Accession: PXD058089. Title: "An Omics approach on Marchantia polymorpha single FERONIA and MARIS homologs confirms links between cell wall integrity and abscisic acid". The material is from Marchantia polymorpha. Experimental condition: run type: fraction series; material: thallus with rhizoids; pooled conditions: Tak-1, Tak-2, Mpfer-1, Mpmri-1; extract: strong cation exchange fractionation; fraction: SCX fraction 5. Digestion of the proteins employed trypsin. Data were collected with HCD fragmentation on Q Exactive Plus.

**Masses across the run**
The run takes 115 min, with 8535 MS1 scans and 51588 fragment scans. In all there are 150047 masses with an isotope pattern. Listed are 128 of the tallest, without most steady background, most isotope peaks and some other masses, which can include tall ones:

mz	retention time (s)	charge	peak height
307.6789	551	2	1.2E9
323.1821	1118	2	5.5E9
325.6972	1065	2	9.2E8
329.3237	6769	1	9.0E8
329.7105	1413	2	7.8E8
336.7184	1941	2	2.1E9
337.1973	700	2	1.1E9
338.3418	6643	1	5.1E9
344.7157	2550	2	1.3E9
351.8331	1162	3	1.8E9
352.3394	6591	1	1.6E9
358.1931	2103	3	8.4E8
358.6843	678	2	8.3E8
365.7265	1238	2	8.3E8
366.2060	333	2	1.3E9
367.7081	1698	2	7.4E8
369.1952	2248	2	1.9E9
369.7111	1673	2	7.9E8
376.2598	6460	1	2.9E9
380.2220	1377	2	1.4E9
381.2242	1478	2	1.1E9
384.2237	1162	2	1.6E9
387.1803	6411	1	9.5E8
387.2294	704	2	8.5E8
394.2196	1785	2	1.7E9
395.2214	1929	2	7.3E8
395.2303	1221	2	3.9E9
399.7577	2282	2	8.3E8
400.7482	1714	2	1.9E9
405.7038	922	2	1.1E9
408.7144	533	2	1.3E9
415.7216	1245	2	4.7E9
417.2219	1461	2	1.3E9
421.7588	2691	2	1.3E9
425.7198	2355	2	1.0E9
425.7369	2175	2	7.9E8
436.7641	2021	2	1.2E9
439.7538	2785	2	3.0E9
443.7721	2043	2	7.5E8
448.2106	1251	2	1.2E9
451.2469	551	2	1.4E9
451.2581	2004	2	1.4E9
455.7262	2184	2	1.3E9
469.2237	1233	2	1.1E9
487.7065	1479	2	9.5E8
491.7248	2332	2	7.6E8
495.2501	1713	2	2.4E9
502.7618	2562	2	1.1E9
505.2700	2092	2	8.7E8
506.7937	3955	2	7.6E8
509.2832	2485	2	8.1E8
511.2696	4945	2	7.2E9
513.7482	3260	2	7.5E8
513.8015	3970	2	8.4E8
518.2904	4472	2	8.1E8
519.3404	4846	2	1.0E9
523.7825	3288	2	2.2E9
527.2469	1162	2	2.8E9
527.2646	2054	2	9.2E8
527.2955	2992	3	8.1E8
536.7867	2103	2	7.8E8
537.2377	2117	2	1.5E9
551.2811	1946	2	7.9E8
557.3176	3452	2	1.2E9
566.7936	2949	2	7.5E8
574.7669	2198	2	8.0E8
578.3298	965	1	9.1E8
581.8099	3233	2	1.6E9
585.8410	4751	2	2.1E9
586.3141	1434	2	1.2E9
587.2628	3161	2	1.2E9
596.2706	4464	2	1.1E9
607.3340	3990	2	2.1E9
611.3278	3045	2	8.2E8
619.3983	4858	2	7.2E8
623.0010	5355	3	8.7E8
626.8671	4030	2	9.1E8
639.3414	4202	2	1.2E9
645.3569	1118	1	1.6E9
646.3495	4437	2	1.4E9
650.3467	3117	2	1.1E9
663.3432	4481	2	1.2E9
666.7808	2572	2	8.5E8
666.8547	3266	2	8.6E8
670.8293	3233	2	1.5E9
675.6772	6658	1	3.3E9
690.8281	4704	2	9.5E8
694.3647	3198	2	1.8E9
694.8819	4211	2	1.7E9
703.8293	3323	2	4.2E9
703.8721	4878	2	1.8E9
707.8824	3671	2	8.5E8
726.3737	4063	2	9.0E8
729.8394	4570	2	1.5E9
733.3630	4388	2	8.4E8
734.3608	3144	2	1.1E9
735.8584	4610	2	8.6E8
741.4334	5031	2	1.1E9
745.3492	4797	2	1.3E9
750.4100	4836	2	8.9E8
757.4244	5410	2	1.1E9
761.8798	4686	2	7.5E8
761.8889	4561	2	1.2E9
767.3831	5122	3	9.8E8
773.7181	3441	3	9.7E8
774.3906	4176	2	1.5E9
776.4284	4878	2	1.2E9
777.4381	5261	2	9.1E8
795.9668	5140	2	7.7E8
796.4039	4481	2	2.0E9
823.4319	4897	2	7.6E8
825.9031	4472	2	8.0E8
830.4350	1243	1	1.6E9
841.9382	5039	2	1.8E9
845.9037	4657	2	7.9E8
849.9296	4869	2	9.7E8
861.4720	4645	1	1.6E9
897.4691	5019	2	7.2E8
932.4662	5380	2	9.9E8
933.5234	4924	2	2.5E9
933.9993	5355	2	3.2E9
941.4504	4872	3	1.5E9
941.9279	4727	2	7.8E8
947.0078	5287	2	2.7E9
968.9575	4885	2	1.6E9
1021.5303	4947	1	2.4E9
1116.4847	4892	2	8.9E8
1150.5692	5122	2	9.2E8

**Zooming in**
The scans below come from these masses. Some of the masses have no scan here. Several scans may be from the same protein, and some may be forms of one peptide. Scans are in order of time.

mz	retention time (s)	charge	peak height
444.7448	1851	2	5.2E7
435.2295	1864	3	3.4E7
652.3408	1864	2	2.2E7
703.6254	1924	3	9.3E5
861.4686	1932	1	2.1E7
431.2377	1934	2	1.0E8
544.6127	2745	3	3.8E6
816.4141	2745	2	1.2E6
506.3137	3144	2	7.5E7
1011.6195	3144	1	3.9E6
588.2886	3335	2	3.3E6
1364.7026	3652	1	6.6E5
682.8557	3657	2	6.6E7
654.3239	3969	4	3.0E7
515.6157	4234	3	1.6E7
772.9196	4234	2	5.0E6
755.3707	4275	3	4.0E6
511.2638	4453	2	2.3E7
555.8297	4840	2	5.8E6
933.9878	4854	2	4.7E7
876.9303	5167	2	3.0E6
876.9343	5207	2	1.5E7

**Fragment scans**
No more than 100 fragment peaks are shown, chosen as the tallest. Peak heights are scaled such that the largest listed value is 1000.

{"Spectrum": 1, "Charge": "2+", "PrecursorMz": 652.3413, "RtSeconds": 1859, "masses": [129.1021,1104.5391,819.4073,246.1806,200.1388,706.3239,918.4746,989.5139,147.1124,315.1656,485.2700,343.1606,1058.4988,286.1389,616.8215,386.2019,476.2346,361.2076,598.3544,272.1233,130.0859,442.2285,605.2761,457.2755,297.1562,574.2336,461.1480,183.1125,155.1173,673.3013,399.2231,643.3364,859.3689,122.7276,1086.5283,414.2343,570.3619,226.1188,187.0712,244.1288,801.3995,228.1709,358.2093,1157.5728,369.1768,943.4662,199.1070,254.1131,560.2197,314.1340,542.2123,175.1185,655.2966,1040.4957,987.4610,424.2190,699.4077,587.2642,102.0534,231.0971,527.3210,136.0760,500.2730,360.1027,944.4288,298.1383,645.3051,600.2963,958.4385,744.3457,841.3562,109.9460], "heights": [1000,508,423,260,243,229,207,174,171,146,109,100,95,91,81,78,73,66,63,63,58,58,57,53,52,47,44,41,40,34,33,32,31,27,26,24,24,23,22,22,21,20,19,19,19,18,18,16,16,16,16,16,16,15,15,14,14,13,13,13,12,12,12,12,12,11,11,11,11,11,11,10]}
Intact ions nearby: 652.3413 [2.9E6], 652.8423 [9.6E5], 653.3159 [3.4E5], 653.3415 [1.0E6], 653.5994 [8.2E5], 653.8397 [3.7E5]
Peptide matches:
- AKDAVLTEDDVK - confident
Protein: 4-coumarate--CoA ligase (AXG93_1953s1040, A0A176VST6)
Explained peaks: 129.1021: y1-H2O | 1104.5391: y10 | 819.4073: y7 | 246.1806: y2 | 200.1388: b2 | 706.3239: y6 | 918.4746: y8 | 989.5139: y9 | 147.1124: y1 | 315.1656: b3 | 485.2700: b5 | 1058.4988: b10 | 286.1389: int. DAV | 616.8215: y11++ | 386.2019: b4 | 476.2346: y4 | 361.2076: y3 | 598.3544: b6 | 130.0859: y1-NH3 | 605.2761: y5 | 457.2755: a5 | 297.1562: b3-H2O | 461.1480: int. TEDD | 183.1125: b2-NH3 | 399.2231: int. DAVL | 643.3364: prec-H2O++ | 1086.5283: y10-H2O | 414.2343: int. KDAV | 570.3619: a6 | 187.0712: int. DA | 244.1288: int. KD | 801.3995: y7-H2O | 228.1709: y2-H2O | 358.2093: a4 | 1157.5728: b11 | 369.1768: b4-NH3 | 943.4662: b9 | 1040.4957: b10-H2O | 699.4077: b7 | 587.2642: y5-H2O | 102.0534: Imm-E | 231.0971: int. TE | 360.1027: int. EDD | 298.1383: b3-NH3

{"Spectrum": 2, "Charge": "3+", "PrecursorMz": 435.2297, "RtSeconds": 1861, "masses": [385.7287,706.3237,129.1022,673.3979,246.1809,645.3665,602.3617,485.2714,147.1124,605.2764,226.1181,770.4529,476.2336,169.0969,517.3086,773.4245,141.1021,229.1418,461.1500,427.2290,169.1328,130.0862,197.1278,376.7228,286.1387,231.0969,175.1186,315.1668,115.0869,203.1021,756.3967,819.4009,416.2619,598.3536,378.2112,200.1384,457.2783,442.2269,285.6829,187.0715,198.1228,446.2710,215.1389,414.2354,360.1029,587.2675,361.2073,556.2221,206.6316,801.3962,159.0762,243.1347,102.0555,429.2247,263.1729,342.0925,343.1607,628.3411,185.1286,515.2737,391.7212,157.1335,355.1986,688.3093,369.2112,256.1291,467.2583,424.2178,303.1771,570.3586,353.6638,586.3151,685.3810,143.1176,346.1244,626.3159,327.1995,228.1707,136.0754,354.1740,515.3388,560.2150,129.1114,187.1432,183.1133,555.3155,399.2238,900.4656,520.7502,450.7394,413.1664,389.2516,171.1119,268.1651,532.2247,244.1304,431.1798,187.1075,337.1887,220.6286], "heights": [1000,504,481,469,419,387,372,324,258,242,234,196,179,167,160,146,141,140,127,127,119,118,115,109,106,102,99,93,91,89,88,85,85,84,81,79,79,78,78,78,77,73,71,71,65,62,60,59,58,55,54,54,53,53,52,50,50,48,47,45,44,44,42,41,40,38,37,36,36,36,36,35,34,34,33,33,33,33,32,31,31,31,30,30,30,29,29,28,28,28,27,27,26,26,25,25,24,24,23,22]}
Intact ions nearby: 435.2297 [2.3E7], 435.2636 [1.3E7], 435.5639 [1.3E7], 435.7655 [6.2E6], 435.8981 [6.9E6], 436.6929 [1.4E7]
Same neutral mass as scan 1, in a different charge state and at about the same time. The peaks in common include that scan's b6, y1, y2, y3, y4, y5, y6 and y7.
Peptide matches:
- AKDAVLTEDDVK - confident
Protein: 4-coumarate--CoA ligase (AXG93_1953s1040, A0A176VST6)
Explained peaks: 706.3237: y6 | 129.1022: y1-H2O | 246.1809: y2 | 485.2714: b5 | 147.1124: y1 | 605.2764: y5 | 476.2336: y4 | 461.1500: int. TEDD | 130.0862: y1-NH3 | 286.1387: int. DAV | 315.1668: b3 | 819.4009: y7 | 598.3536: b6 | 200.1384: b2 | 457.2783: a5 | 414.2354: int. KDAV | 360.1029: int. EDD | 587.2675: y5-H2O | 361.2073: y3 | 801.3962: y7-H2O | 102.0555: Imm-E | 429.2247: prec-H2O+++ | 342.0925: int. EDD-H2O | 688.3093: y6-H2O | 467.2583: b5-H2O | 570.3586: a6 | 353.6638: y6++ | 346.1244: int. TED | 228.1707: y2-H2O | 183.1133: b2-NH3 | 399.2238: int. DAVL | 900.4656: y8-H2O | 520.7502: b10-H2O++ | 450.7394: y8-H2O++

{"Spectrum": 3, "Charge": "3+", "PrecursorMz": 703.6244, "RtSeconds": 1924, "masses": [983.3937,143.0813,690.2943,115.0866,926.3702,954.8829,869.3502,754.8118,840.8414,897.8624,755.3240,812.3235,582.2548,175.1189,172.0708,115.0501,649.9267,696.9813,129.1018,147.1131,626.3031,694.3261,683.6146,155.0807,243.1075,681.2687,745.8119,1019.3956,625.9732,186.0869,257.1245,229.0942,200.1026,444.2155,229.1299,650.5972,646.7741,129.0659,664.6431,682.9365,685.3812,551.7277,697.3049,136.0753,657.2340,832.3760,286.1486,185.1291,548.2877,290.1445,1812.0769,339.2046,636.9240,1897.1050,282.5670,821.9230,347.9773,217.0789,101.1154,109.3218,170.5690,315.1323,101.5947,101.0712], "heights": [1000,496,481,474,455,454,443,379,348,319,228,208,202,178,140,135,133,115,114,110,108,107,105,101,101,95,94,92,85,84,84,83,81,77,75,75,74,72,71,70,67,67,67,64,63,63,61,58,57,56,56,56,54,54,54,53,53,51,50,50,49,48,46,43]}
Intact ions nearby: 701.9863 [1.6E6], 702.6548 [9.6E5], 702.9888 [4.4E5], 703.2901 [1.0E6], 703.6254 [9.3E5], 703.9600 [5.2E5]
Peptide matches:
- AAGGGGGGDESEAMEEEEGRGR via the M+1 peak - confident
Protein: L-arabinokinase (AXG93_1130s1240, A0A176VHR8)
Explained peaks: 983.3937: y20++ | 143.0813: b2 | 690.2943: y12++ | 115.0866: a2 | 926.3702: y18++ | 954.8829: y19++ | 869.3502: y16++ | 754.8118: y13++ | 840.8414: y15++ | 897.8624: y17++ | 812.3235: y14++ | 582.2548: y10++ | 175.1189: y1 | 172.0708: int. GGG | 115.0501: int. GG | 243.1075: int. AGGG | 745.8119: y13-H2O++ | 186.0869: int. AGG | 257.1245: b4 | 229.0942: int. GGGG | 200.1026: b3 | 229.1299: a4 | 646.7741: y11++ | 129.0659: int. AG | 636.9240: y19+++ | 101.0712: int. AG-CO

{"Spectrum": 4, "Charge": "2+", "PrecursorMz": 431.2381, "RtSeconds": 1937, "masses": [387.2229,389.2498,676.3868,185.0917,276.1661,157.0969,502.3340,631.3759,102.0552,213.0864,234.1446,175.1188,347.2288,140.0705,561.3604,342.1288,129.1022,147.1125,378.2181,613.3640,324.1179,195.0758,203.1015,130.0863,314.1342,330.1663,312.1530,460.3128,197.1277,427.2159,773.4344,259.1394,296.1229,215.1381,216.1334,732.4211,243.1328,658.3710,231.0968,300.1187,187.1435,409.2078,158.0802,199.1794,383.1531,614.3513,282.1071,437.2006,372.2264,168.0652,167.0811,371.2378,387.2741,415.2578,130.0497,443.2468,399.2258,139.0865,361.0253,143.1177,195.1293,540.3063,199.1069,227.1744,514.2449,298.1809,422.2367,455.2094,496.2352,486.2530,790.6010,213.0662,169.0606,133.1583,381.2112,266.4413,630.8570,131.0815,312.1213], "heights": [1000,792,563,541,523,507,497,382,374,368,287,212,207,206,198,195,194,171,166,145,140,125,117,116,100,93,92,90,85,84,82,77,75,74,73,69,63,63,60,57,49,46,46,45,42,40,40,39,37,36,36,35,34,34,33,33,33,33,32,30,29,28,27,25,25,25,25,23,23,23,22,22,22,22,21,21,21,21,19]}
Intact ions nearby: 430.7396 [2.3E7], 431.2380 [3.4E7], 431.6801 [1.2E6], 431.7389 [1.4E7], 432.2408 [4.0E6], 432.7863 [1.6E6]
Peptide matches:
- ETELLTR - confident
Protein: 4-coumarate--CoA ligase (AXG93_1953s1040, A0A176VST6)
Explained peaks: 389.2498: y3 | 276.1661: y2 | 502.3340: y4 | 631.3759: y5 | 102.0552: a1 | 213.0864: b2-H2O | 175.1188: y1 | 342.1288: b3-H2O | 613.3640: y5-H2O | 203.1015: a2 | 259.1394: y2-NH3 | 732.4211: y6 | 231.0968: b2 | 614.3513: y5-NH3 | 372.2264: y3-NH3 | 371.2378: y3-H2O | 455.2094: b4-H2O

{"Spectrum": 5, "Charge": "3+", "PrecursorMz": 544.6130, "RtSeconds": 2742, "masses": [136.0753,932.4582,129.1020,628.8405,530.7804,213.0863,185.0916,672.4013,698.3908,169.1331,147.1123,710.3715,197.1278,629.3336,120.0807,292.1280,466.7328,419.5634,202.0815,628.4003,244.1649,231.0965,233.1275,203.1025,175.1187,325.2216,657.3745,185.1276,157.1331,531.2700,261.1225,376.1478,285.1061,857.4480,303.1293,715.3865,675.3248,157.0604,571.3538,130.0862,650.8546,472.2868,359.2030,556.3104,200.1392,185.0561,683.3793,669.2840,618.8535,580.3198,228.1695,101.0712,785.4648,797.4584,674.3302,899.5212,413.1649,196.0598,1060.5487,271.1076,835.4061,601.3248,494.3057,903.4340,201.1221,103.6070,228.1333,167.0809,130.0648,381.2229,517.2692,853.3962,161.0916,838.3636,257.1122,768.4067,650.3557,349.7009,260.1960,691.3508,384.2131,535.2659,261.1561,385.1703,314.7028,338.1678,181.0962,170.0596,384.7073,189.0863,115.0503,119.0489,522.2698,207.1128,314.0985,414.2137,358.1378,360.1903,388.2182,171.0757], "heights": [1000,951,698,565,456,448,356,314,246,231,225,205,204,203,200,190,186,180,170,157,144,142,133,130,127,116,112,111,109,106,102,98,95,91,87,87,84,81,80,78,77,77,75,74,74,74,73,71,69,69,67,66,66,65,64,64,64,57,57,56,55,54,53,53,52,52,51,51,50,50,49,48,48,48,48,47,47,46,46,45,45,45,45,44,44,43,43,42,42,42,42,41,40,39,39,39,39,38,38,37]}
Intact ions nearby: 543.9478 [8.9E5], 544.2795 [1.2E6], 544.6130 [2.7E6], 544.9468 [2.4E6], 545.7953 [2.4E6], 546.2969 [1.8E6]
Peptide matches:
- DPYPVKPGSC[Carbamidomethyl]GTVVR - confident
Protein: 4-coumarate--CoA ligase (AXG93_1953s1040, A0A176VST6)
Explained peaks: 136.0753: Imm-Y | 932.4582: y9 | 628.8405: y12++ | 530.7804: y10++ | 213.0863: b2 | 185.0916: a2 | 710.3715: y13++ | 466.7328: y9++ | 419.5634: y12+++ | 175.1187: y1 | 325.2216: int. PVK | 376.1478: b3 | 580.3198: y11++ | 674.3302: y6-NH3 | 1060.5487: y10 | 835.4061: y8 | 691.3508: y6 | 522.2698: y10-NH3++ | 358.1378: b3-H2O | 360.1903: int. YPV

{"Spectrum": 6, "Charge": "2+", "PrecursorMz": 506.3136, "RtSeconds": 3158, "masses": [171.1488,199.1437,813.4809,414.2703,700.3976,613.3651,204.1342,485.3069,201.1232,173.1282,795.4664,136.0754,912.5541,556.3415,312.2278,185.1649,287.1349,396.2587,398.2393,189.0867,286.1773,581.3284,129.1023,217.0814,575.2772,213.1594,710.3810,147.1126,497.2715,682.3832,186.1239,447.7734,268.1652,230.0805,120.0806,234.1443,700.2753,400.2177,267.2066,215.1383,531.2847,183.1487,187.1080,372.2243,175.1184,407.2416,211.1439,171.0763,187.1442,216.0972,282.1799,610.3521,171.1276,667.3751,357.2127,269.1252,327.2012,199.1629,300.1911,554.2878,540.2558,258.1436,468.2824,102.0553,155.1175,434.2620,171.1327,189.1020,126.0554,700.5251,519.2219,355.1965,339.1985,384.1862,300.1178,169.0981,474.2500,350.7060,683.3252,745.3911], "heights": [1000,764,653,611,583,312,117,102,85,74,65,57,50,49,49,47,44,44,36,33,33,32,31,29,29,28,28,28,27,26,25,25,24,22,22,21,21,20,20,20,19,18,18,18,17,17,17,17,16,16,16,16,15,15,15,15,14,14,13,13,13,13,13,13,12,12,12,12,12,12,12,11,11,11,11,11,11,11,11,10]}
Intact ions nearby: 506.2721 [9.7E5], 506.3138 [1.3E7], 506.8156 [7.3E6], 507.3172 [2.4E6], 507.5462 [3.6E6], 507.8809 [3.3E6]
Peptide matches:
- VVLSGAAPLGK - confident
Protein: 4-coumarate--CoA ligase (AXG93_1953s1040, A0A176VST6)
Explained peaks: 171.1488: a2 | 199.1437: b2 | 813.4809: y9 | 414.2703: y4 | 700.3976: y8 | 613.3651: y7 | 204.1342: y2 | 485.3069: y5 | 201.1232: int. LS | 173.1282: int. LS-CO | 795.4664: y9-H2O | 912.5541: y10 | 556.3415: y6 | 312.2278: b3 | 185.1649: int. VL-CO | 287.1349: int. SGAA | 396.2587: y4-H2O | 398.2393: y9-H2O++ | 129.1023: y1-H2O | 213.1594: int. VL | 147.1126: y1 | 682.3832: y8-H2O | 186.1239: y2-H2O | 447.7734: y10-H2O++ | 268.1652: int. PLG | 183.1487: int. PL-CO | 187.1080: y2-NH3 | 407.2416: y9++ | 211.1439: int. PL | 216.0972: int. SGA | 282.1799: int. APL | 357.2127: int. VLSG | 300.1911: y3-NH3 | 258.1436: int. LSG | 468.2824: y5-NH3 | 169.0981: int. AP | 350.7060: y8++

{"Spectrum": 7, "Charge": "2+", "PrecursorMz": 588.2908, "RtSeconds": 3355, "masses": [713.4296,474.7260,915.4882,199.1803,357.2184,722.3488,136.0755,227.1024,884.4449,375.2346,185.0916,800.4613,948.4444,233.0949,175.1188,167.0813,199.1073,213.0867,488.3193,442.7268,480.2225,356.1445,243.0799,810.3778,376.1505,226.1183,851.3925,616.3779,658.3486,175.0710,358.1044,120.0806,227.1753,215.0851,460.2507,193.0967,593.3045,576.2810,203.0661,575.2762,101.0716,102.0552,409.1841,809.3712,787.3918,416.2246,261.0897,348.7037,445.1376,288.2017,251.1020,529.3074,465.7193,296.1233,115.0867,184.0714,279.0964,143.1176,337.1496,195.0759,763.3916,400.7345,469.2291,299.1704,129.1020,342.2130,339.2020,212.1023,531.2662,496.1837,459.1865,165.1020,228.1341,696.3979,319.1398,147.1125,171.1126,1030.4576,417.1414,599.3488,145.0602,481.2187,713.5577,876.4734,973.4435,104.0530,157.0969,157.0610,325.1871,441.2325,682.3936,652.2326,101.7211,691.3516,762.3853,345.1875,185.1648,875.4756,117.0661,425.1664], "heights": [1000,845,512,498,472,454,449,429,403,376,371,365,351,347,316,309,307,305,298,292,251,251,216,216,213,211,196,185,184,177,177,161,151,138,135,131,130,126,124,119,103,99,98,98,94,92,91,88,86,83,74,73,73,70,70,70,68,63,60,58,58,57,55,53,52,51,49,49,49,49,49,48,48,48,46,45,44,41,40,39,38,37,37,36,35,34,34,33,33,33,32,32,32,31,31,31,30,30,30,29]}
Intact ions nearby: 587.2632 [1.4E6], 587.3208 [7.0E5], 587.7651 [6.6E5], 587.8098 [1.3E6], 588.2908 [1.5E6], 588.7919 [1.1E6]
Peptide matches:
- EMDSPQLSIR - confident
Protein: L-arabinokinase (AXG93_1130s1240, A0A176VHR8)
Explained peaks: 713.4296: y6 | 915.4882: y8 | 357.2184: y6++ | 375.2346: y3 | 800.4613: y7 | 233.0949: a2 | 175.1188: y1 | 488.3193: y4 | 243.0799: b2-H2O | 616.3779: y5 | 358.1044: b3-H2O | 101.0716: Imm-Q | 102.0552: a1 | 261.0897: b2 | 348.7037: y6-NH3++ | 445.1376: b4-H2O | 288.2017: y2 | 400.7345: y7++ | 339.2020: int. PQL | 696.3979: y6-NH3 | 599.3488: y5-NH3 | 104.0530: Imm-M

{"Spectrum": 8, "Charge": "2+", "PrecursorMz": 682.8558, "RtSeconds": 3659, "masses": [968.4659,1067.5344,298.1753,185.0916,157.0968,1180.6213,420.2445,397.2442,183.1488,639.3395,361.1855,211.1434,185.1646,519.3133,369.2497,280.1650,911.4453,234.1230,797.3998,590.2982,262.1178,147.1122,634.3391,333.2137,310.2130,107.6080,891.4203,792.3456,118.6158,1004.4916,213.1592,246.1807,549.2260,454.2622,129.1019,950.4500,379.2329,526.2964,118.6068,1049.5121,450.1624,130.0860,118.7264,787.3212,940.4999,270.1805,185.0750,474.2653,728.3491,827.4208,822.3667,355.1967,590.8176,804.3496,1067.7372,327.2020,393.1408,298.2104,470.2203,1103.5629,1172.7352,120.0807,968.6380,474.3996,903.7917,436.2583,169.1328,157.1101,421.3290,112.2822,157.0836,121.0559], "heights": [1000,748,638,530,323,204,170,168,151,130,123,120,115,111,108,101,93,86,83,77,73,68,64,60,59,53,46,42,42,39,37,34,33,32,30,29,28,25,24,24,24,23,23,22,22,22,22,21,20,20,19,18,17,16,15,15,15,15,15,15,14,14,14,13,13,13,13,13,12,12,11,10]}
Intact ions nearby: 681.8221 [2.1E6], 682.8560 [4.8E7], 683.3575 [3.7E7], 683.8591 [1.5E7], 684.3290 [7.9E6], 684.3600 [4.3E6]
Peptide matches:
- SPIVGNYDVSSVK - confident
Protein: 4-coumarate--CoA ligase (AXG93_1953s1040, A0A176VST6)
Explained peaks: 968.4659: y9 | 1067.5344: y10 | 298.1753: b3 | 185.0916: b2 | 157.0968: a2 | 1180.6213: y11 | 420.2445: y4 | 397.2442: b4 | 183.1488: int. PI-CO | 639.3395: y12++ | 211.1434: int. PI | 185.1646: int. IV-CO | 519.3133: y5 | 369.2497: a4 | 280.1650: b3-H2O | 911.4453: y8 | 797.3998: y7 | 147.1122: y1 | 634.3391: y6 | 333.2137: y3 | 310.2130: int. PIV | 213.1592: int. IV | 246.1807: y2 | 454.2622: b5 | 129.1019: y1-H2O | 950.4500: y9-H2O | 379.2329: b4-H2O | 450.1624: int. GNYD | 130.0860: y1-NH3 | 270.1805: a3 | 590.8176: y11++ | 393.1408: int. NYD | 436.2583: b5-H2O

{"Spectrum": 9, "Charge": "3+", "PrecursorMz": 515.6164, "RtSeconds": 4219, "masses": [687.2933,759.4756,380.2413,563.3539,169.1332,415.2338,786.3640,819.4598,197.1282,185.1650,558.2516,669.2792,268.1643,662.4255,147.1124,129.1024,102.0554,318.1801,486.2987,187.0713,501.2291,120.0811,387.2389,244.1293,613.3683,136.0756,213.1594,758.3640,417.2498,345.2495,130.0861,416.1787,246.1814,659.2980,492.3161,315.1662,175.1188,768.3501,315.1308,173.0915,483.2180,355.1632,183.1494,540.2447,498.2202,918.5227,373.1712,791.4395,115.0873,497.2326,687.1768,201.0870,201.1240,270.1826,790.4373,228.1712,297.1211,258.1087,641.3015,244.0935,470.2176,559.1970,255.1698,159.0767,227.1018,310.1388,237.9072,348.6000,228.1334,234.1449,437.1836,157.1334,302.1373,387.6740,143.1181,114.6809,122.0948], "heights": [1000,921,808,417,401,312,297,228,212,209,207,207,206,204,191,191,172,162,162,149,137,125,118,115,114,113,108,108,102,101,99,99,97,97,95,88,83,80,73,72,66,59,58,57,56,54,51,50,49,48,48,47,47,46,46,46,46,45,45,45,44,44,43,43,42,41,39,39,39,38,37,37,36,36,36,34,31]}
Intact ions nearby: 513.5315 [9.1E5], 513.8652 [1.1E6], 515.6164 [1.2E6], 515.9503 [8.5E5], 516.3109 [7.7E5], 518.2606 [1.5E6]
Peptide matches:
- KDEGAGEVPVAFVVK - confident
Protein: 4-coumarate--CoA ligase (AXG93_1953s1040, A0A176VST6)
Explained peaks: 687.2933: b7 | 759.4756: y7 | 380.2413: y7++ | 563.3539: y5 | 169.1332: int. VP-CO | 415.2338: int. PVAF | 786.3640: b8 | 197.1282: int. VP | 558.2516: b6 | 669.2792: b7-H2O | 268.1643: int. PVA | 662.4255: y6 | 147.1124: y1 | 129.1024: y1-H2O | 102.0554: Imm-E | 318.1801: int. VAF | 187.0713: int. EG | 501.2291: b5 | 120.0811: Imm-F | 244.1293: b2 | 613.3683: int. PVAFVV | 758.3640: a8 | 417.2498: int. VAFV | 345.2495: y3 | 130.0861: y1-NH3 | 246.1814: y2 | 659.2980: a7 | 492.3161: y4 | 768.3501: b8-H2O | 315.1308: int. EGAG | 483.2180: b5-H2O | 355.1632: b3-H2O | 540.2447: b6-H2O | 373.1712: b3 | 228.1712: y2-H2O | 258.1087: int. EGA | 159.0767: int. EG-CO | 227.1018: b2-NH3

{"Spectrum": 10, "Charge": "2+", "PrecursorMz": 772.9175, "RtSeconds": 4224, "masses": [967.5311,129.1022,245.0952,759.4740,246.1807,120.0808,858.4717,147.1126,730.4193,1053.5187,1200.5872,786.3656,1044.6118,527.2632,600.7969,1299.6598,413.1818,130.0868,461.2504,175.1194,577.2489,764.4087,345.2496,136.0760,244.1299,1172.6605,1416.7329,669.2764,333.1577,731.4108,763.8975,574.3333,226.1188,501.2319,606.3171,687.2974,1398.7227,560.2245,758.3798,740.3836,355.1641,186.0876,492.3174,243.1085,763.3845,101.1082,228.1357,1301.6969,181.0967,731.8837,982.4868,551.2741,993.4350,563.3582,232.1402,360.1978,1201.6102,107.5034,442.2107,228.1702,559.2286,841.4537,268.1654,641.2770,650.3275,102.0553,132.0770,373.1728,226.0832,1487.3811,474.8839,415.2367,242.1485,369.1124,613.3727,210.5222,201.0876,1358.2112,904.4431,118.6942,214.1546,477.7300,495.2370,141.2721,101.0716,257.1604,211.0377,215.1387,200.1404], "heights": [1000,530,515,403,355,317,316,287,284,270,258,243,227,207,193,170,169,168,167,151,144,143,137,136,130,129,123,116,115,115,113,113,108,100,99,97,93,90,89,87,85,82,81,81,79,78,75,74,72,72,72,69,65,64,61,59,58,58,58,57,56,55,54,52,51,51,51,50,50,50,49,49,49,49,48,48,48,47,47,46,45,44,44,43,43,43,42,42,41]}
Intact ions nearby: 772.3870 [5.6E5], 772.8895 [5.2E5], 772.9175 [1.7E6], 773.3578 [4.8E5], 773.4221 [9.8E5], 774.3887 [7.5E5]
The same neutral mass as scan 9, at another charge and at about the same time. Recurring here: that scan's b7, b8, y1, y2, y3, y4, y5 and y7.
Peptide matches:
- KDEGAGEVPVAFVVK - confident
Protein: 4-coumarate--CoA ligase (AXG93_1953s1040, A0A176VST6)
Explained peaks: 129.1022: y1-H2O | 759.4740: y7 | 246.1807: y2 | 120.0808: Imm-F | 147.1126: y1 | 1053.5187: b11 | 1200.5872: b12 | 786.3656: b8 | 1044.6118: y10 | 527.2632: b11++ | 600.7969: b12++ | 1299.6598: b13 | 130.0868: y1-NH3 | 764.4087: prec-NH3++ | 345.2496: y3 | 244.1299: b2 | 1172.6605: y12 | 1416.7329: y14 | 669.2764: b7-H2O | 226.1188: b2-H2O | 501.2319: b5 | 687.2974: b7 | 1398.7227: b14 | 355.1641: b3-H2O | 186.0876: int. GAG | 492.3174: y4 | 101.1082: a1 | 1301.6969: y13 | 982.4868: b10 | 563.3582: y5 | 442.2107: b9++ | 228.1702: y2-H2O | 268.1654: int. PVA | 650.3275: b13++ | 102.0553: Imm-E | 373.1728: b3 | 415.2367: int. PVAF | 613.3727: int. PVAFVV

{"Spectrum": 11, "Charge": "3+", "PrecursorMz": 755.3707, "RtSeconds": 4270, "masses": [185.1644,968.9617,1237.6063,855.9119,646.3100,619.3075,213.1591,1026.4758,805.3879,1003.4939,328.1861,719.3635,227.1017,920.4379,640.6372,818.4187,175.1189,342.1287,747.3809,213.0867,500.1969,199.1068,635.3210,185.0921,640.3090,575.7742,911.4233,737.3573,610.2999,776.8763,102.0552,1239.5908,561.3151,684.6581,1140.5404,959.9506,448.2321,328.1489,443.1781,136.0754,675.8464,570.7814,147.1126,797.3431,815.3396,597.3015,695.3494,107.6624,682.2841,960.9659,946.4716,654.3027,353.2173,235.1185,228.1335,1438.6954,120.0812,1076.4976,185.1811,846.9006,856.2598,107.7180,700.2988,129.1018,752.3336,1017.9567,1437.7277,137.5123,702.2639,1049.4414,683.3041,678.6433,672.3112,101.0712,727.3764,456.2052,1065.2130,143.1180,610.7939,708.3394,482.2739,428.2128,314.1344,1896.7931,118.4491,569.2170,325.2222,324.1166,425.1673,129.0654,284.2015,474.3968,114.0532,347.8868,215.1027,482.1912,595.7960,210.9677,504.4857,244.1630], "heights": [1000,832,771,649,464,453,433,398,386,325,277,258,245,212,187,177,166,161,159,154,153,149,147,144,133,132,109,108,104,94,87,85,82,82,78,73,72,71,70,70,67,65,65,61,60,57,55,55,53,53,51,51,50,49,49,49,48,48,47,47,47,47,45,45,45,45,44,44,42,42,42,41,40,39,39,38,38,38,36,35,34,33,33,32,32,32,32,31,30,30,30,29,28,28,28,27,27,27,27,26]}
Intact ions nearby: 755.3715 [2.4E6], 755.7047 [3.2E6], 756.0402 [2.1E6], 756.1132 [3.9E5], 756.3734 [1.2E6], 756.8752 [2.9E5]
Peptide matches:
- IVDPETGDSLPHGQAGEIC[Carbamidomethyl]IR - confident
Protein: 4-coumarate--CoA ligase (AXG93_1953s1040, A0A176VST6)
Explained peaks: 185.1644: a2 | 968.9617: y18++ | 1237.6063: y11 | 855.9119: y16++ | 646.3100: y18+++ | 619.3075: y11++ | 213.1591: b2 | 1026.4758: y19++ | 805.3879: y15++ | 1003.4939: y9 | 328.1861: b3 | 719.3635: y13++ | 227.1017: int. PE | 920.4379: y17++ | 818.4187: y7 | 175.1189: y1 | 342.1287: int. DPE | 747.3809: y6 | 213.0867: int. DP | 500.1969: int. PETGD | 199.1068: int. PE-CO | 185.0921: int. DP-CO | 911.4233: y17-H2O++ | 610.2999: y11-H2O++ | 776.8763: y14++ | 102.0552: Imm-E | 561.3151: y4 | 1140.5404: y10 | 959.9506: y18-H2O++ | 448.2321: y3 | 328.1489: int. PET | 443.1781: int. DPET | 675.8464: y12++ | 570.7814: y10++ | 946.4716: y8 | 235.1185: int. PH | 846.9006: y16-H2O++ | 1017.9567: y19-NH3++ | 1437.7277: y13 | 101.0712: Imm-Q | 610.7939: y11-NH3++ | 324.1166: int. DPE-H2O | 129.0654: int. AG | 215.1027: int. VD

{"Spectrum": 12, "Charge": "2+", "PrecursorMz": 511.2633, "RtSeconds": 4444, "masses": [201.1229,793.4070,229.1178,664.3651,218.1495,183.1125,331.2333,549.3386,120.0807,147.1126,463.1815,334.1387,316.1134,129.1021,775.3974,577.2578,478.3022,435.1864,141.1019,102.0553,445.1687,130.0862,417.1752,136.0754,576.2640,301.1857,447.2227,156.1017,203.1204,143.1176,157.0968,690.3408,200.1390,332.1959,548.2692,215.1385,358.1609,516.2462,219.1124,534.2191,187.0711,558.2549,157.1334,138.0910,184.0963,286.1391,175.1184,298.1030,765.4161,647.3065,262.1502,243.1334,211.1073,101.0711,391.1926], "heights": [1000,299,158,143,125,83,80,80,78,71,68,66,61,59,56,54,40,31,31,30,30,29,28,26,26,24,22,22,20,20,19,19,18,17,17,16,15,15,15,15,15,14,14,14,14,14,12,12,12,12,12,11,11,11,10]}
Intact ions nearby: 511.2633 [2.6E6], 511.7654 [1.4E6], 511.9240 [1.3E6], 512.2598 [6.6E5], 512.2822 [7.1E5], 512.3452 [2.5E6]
Peptide matches:
- DLEDAFIAK - confident
Protein: 4-coumarate--CoA ligase (AXG93_1953s1040, A0A176VST6)
Explained peaks: 201.1229: a2 | 793.4070: y7 | 229.1178: b2 | 664.3651: y6 | 218.1495: y2 | 331.2333: y3 | 549.3386: y5 | 120.0807: Imm-F | 147.1126: y1 | 463.1815: int. EDAF | 334.1387: int. DAF | 316.1134: int. EDA | 129.1021: y1-H2O | 775.3974: y7-H2O | 478.3022: y4 | 102.0553: Imm-E | 130.0862: y1-NH3 | 447.2227: int. DAFI | 200.1390: y2-H2O | 332.1959: int. AFI | 215.1385: int. LE-CO | 358.1609: b3 | 219.1124: int. AF | 187.0711: int. DA | 298.1030: int. EDA-H2O | 243.1334: int. LE | 211.1073: b2-H2O

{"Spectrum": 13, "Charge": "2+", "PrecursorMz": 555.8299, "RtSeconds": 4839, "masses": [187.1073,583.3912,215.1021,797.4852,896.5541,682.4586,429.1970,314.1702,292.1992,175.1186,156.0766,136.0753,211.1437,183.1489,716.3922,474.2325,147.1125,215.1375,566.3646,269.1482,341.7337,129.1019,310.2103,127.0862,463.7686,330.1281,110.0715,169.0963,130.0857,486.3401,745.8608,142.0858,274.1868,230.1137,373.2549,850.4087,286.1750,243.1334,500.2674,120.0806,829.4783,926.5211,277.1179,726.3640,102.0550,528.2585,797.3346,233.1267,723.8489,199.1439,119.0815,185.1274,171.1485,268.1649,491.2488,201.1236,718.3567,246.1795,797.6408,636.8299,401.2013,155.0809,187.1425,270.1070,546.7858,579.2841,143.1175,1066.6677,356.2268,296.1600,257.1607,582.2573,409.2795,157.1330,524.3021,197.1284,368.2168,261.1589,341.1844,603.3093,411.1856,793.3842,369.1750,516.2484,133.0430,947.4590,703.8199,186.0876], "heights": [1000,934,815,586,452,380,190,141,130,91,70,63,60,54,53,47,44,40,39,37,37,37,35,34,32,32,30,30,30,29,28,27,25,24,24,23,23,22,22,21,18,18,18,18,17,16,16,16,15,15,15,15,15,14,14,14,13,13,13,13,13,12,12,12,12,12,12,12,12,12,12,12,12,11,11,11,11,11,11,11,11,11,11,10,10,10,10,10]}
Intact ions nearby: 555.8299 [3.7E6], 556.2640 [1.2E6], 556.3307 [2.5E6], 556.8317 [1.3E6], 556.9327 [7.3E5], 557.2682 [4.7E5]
Peptide matches:
- DVVDVPLVVR - confident
Protein: L-arabinokinase (AXG93_1130s1240, A0A176VHR8)
Explained peaks: 187.1073: a2 | 583.3912: y5 | 215.1021: b2 | 797.4852: y7 | 896.5541: y8 | 682.4586: y6 | 429.1970: b4 | 314.1702: b3 | 292.1992: y5++ | 175.1186: y1 | 211.1437: int. PL | 183.1489: int. PL-CO | 566.3646: y5-NH3 | 341.7337: y6++ | 310.2103: int. VPL | 486.3401: y4 | 274.1868: y2 | 373.2549: y3 | 286.1750: a3 | 199.1439: int. VV | 171.1485: int. VV-CO | 401.2013: a4 | 356.2268: y3-NH3 | 296.1600: b3-H2O | 257.1607: y2-NH3 | 409.2795: int. VPLV | 197.1284: int. VP | 411.1856: b4-H2O

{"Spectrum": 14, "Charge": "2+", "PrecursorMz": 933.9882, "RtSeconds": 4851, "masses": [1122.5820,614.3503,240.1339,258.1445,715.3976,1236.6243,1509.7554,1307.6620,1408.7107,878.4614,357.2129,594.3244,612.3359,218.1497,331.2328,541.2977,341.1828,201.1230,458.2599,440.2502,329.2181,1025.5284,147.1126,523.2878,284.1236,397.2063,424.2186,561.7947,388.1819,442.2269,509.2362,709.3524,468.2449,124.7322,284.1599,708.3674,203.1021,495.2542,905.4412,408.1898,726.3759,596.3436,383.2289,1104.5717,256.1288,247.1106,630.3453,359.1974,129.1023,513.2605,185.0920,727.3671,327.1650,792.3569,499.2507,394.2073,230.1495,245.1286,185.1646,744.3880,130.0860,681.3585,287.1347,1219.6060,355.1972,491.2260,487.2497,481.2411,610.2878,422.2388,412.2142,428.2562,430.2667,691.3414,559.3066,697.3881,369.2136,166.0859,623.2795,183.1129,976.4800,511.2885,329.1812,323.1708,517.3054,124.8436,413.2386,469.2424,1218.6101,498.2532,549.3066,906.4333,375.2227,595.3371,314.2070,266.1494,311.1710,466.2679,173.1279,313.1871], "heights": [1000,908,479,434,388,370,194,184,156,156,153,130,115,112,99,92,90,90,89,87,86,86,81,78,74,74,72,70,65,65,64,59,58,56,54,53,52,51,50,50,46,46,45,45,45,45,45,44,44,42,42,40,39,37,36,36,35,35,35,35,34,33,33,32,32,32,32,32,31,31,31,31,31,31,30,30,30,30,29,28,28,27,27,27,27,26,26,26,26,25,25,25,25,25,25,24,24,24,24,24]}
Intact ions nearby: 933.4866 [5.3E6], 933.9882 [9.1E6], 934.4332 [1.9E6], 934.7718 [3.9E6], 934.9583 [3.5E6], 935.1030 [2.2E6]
Peptide matches:
- GSIVTTANPFYTPGEIAK via the M+1 peak - confident
Protein: 4-coumarate--CoA ligase (AXG93_1953s1040, A0A176VST6)
Explained peaks: 1122.5820: y10 | 614.3503: y6 | 240.1339: b3-H2O | 258.1445: b3 | 715.3976: y7 | 1236.6243: y11 | 1509.7554: y14 | 1307.6620: y12 | 1408.7107: y13 | 878.4614: y8 | 357.2129: b4 | 612.3359: b7-H2O | 218.1497: y2 | 331.2328: y3 | 541.2977: b6-H2O | 201.1230: y2-NH3 | 458.2599: b5 | 440.2502: b5-H2O | 329.2181: a4 | 1025.5284: y9 | 147.1126: y1 | 284.1236: int. PGE | 397.2063: int. PGEI | 561.7947: y10++ | 388.1819: int. TTAN | 509.2362: int. PFYT | 468.2449: int. PGEIA | 203.1021: int. TT | 408.1898: int. PFY | 726.3759: b8-H2O | 596.3436: y6-H2O | 1104.5717: y10-H2O | 256.1288: int. TPG | 630.3453: b7 | 129.1023: y1-H2O | 185.0920: int. TT-H2O | 727.3671: b8-NH3 | 230.1495: a3 | 245.1286: int. PF | 744.3880: b8 | 130.0860: y1-NH3 | 287.1347: int. TAN | 1219.6060: y11-NH3 | 430.2667: a5 | 559.3066: b6 | 697.3881: y7-H2O | 1218.6101: y11-H2O | 314.2070: y3-NH3

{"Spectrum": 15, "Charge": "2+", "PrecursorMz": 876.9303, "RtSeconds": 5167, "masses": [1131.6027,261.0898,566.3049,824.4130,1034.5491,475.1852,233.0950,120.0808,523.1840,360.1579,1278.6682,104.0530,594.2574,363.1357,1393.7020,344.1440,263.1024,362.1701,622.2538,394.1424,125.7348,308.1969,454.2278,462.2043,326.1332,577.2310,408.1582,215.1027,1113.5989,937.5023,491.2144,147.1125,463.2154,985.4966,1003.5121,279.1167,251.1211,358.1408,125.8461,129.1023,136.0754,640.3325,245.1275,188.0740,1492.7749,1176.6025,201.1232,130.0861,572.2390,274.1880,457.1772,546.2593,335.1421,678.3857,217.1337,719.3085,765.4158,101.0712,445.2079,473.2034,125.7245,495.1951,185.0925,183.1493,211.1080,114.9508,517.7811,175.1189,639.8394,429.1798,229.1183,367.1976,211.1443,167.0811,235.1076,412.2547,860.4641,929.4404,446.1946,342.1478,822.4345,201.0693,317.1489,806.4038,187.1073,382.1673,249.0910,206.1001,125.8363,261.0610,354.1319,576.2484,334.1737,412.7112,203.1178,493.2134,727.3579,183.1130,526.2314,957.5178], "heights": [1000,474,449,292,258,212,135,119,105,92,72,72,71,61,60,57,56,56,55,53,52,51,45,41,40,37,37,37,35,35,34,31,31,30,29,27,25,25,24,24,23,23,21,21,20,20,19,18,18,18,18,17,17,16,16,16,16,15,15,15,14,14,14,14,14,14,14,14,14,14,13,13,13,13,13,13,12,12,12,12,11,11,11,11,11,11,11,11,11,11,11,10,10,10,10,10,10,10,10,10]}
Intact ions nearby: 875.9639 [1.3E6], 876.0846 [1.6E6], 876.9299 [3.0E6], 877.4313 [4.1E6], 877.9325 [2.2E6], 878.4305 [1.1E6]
Peptide matches:
- MEVDFPPLPSSVSGYK - confident
Protein: DUF1995 domain-containing protein (AXG93_773s1730, A0A176WC18)
Explained peaks: 1131.6027: y11 | 261.0898: b2 | 566.3049: y11++ | 824.4130: y8 | 1034.5491: y10 | 475.1852: b4 | 233.0950: a2 | 120.0808: Imm-F | 360.1579: b3 | 1278.6682: y12 | 104.0530: Imm-M | 594.2574: a5 | 1393.7020: y13 | 344.1440: int. EVD | 263.1024: int. DF | 362.1701: int. VDF | 622.2538: b5 | 308.1969: int. PPL | 454.2278: y4 | 326.1332: int. EVD-H2O | 215.1027: int. VD | 1113.5989: y11-H2O | 937.5023: y9 | 491.2144: int. EVDF | 147.1125: y1 | 129.1023: y1-H2O | 136.0754: Imm-Y | 640.3325: y6 | 245.1275: int. FP | 1492.7749: y14 | 201.1232: int. EV-CO | 130.0861: y1-NH3 | 457.1772: b4-H2O | 217.1337: int. FP-CO | 719.3085: b6 | 185.0925: int. PS | 183.1493: int. PL-CO | 211.1080: int. EV-H2O | 517.7811: y10++ | 639.8394: y12++ | 229.1183: int. EV | 367.1976: y3 | 211.1443: int. PL | 167.0811: int. PS-H2O | 235.1076: int. DF-CO | 929.4404: b8 | 342.1478: b3-H2O | 806.4038: y8-H2O | 187.1073: int. SV | 412.7112: y8++ | 727.3579: y7

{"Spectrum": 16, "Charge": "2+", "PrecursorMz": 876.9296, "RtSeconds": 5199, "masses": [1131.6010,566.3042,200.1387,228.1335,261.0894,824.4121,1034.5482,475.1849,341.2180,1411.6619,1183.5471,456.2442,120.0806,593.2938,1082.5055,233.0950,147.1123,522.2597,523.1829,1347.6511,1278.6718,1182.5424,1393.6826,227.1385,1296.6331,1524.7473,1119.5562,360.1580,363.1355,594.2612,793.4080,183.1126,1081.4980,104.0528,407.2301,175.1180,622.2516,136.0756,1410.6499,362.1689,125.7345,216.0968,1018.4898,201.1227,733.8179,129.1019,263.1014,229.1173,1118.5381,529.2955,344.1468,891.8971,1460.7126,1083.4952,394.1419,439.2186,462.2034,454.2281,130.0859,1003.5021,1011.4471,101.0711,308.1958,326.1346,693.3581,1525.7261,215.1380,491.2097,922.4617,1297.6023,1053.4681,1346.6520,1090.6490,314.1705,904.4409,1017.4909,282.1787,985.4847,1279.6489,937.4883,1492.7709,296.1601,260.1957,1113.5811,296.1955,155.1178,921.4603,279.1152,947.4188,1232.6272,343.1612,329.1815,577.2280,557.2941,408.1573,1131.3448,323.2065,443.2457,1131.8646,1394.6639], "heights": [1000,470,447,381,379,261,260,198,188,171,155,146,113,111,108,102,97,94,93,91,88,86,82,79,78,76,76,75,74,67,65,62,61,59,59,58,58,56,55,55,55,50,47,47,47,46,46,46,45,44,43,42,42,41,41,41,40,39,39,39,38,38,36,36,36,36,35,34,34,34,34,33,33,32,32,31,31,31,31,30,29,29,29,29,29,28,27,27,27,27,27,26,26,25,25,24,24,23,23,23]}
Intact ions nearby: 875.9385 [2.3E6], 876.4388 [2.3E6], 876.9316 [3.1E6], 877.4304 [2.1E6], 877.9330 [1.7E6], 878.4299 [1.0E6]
Same precursor as scan 15. The peaks in common include scan 15's y8, y9, y10, y11, y11++, y12, y13 and y14.
Peptide matches:
- MEVDFPPLPSSVSGYK - confident
Protein: DUF1995 domain-containing protein (AXG93_773s1730, A0A176WC18)
Explained peaks: 1131.6010: y11 | 566.3042: y11++ | 261.0894: b2 | 824.4121: y8 | 1034.5482: y10 | 475.1849: b4 | 120.0806: Imm-F | 233.0950: a2 | 147.1123: y1 | 1278.6718: y12 | 1182.5424: b11-H2O | 1393.6826: y13 | 360.1580: b3 | 594.2612: a5 | 104.0528: Imm-M | 622.2516: b5 | 136.0756: Imm-Y | 362.1689: int. VDF | 201.1227: int. EV-CO | 129.1019: y1-H2O | 263.1014: int. DF | 229.1173: int. EV | 344.1468: int. EVD | 454.2281: y4 | 130.0859: y1-NH3 | 308.1958: int. PPL | 326.1346: int. EVD-H2O | 491.2097: int. EVDF | 937.4883: y9 | 1492.7709: y14 | 1113.5811: y11-H2O | 557.2941: y11-H2O++
Likely also present: NLLDLTC[Carbamidomethyl]QTVADM[Oxidation]IK/2 at m/z 875.94, with 228.1335: b2 | 260.1957: y2 | 341.2180: b3 | 407.2301: y3 | 456.2442: b4 | 522.2597: y4 | 593.2938: y5 | 793.4080: y7 | 1081.4980: y9 | 1410.6499: y12

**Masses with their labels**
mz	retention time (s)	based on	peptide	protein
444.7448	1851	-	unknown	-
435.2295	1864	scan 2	AKDAVLTEDDVK	4-coumarate--CoA ligase (A0A176VST6)
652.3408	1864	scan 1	AKDAVLTEDDVK	4-coumarate--CoA ligase (A0A176VST6)
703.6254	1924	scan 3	AAGGGGGGDESEAMEEEEGRGR via the M+1 peak	L-arabinokinase (A0A176VHR8)
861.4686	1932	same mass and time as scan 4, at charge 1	ETELLTR	4-coumarate--CoA ligase (A0A176VST6)
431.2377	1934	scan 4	ETELLTR	4-coumarate--CoA ligase (A0A176VST6)
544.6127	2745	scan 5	DPYPVKPGSC[Carbamidomethyl]GTVVR	4-coumarate--CoA ligase (A0A176VST6)
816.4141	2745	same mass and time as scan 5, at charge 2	DPYPVKPGSC[Carbamidomethyl]GTVVR	4-coumarate--CoA ligase (A0A176VST6)
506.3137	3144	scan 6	VVLSGAAPLGK	4-coumarate--CoA ligase (A0A176VST6)
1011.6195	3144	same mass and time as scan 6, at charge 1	VVLSGAAPLGK	4-coumarate--CoA ligase (A0A176VST6)
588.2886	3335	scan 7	EMDSPQLSIR	L-arabinokinase (A0A176VHR8)
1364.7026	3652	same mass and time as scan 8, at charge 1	SPIVGNYDVSSVK	4-coumarate--CoA ligase (A0A176VST6)
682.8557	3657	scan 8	SPIVGNYDVSSVK	4-coumarate--CoA ligase (A0A176VST6)
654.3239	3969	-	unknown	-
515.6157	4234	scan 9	KDEGAGEVPVAFVVK	4-coumarate--CoA ligase (A0A176VST6)
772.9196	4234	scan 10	KDEGAGEVPVAFVVK	4-coumarate--CoA ligase (A0A176VST6)
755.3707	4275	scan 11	IVDPETGDSLPHGQAGEIC[Carbamidomethyl]IR	4-coumarate--CoA ligase (A0A176VST6)
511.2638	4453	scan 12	DLEDAFIAK	4-coumarate--CoA ligase (A0A176VST6)
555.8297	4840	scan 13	DVVDVPLVVR	L-arabinokinase (A0A176VHR8)
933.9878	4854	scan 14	GSIVTTANPFYTPGEIAK via the M+1 peak	4-coumarate--CoA ligase (A0A176VST6)
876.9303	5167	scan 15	MEVDFPPLPSSVSGYK	DUF1995 domain-containing protein (A0A176WC18)
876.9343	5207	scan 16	MEVDFPPLPSSVSGYK	DUF1995 domain-containing protein (A0A176WC18)

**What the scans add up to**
- Scans 1, 2, 4, 5, 6, 8, 9, 10, 11, 12 and 14: 9 peptides of 4-coumarate--CoA ligase (AXG93_1953s1040, A0A176VST6). These scans cover residues 74-80, 118-135, 304-336, 364-378, 384-404 and 484-510 of its 549 residues.
- Scans 3, 7 and 13: 3 peptides of L-arabinokinase (AXG93_1130s1240, A0A176VHR8). These scans cover residues 110-131, 180-189 and 314-323 of its 1143 residues.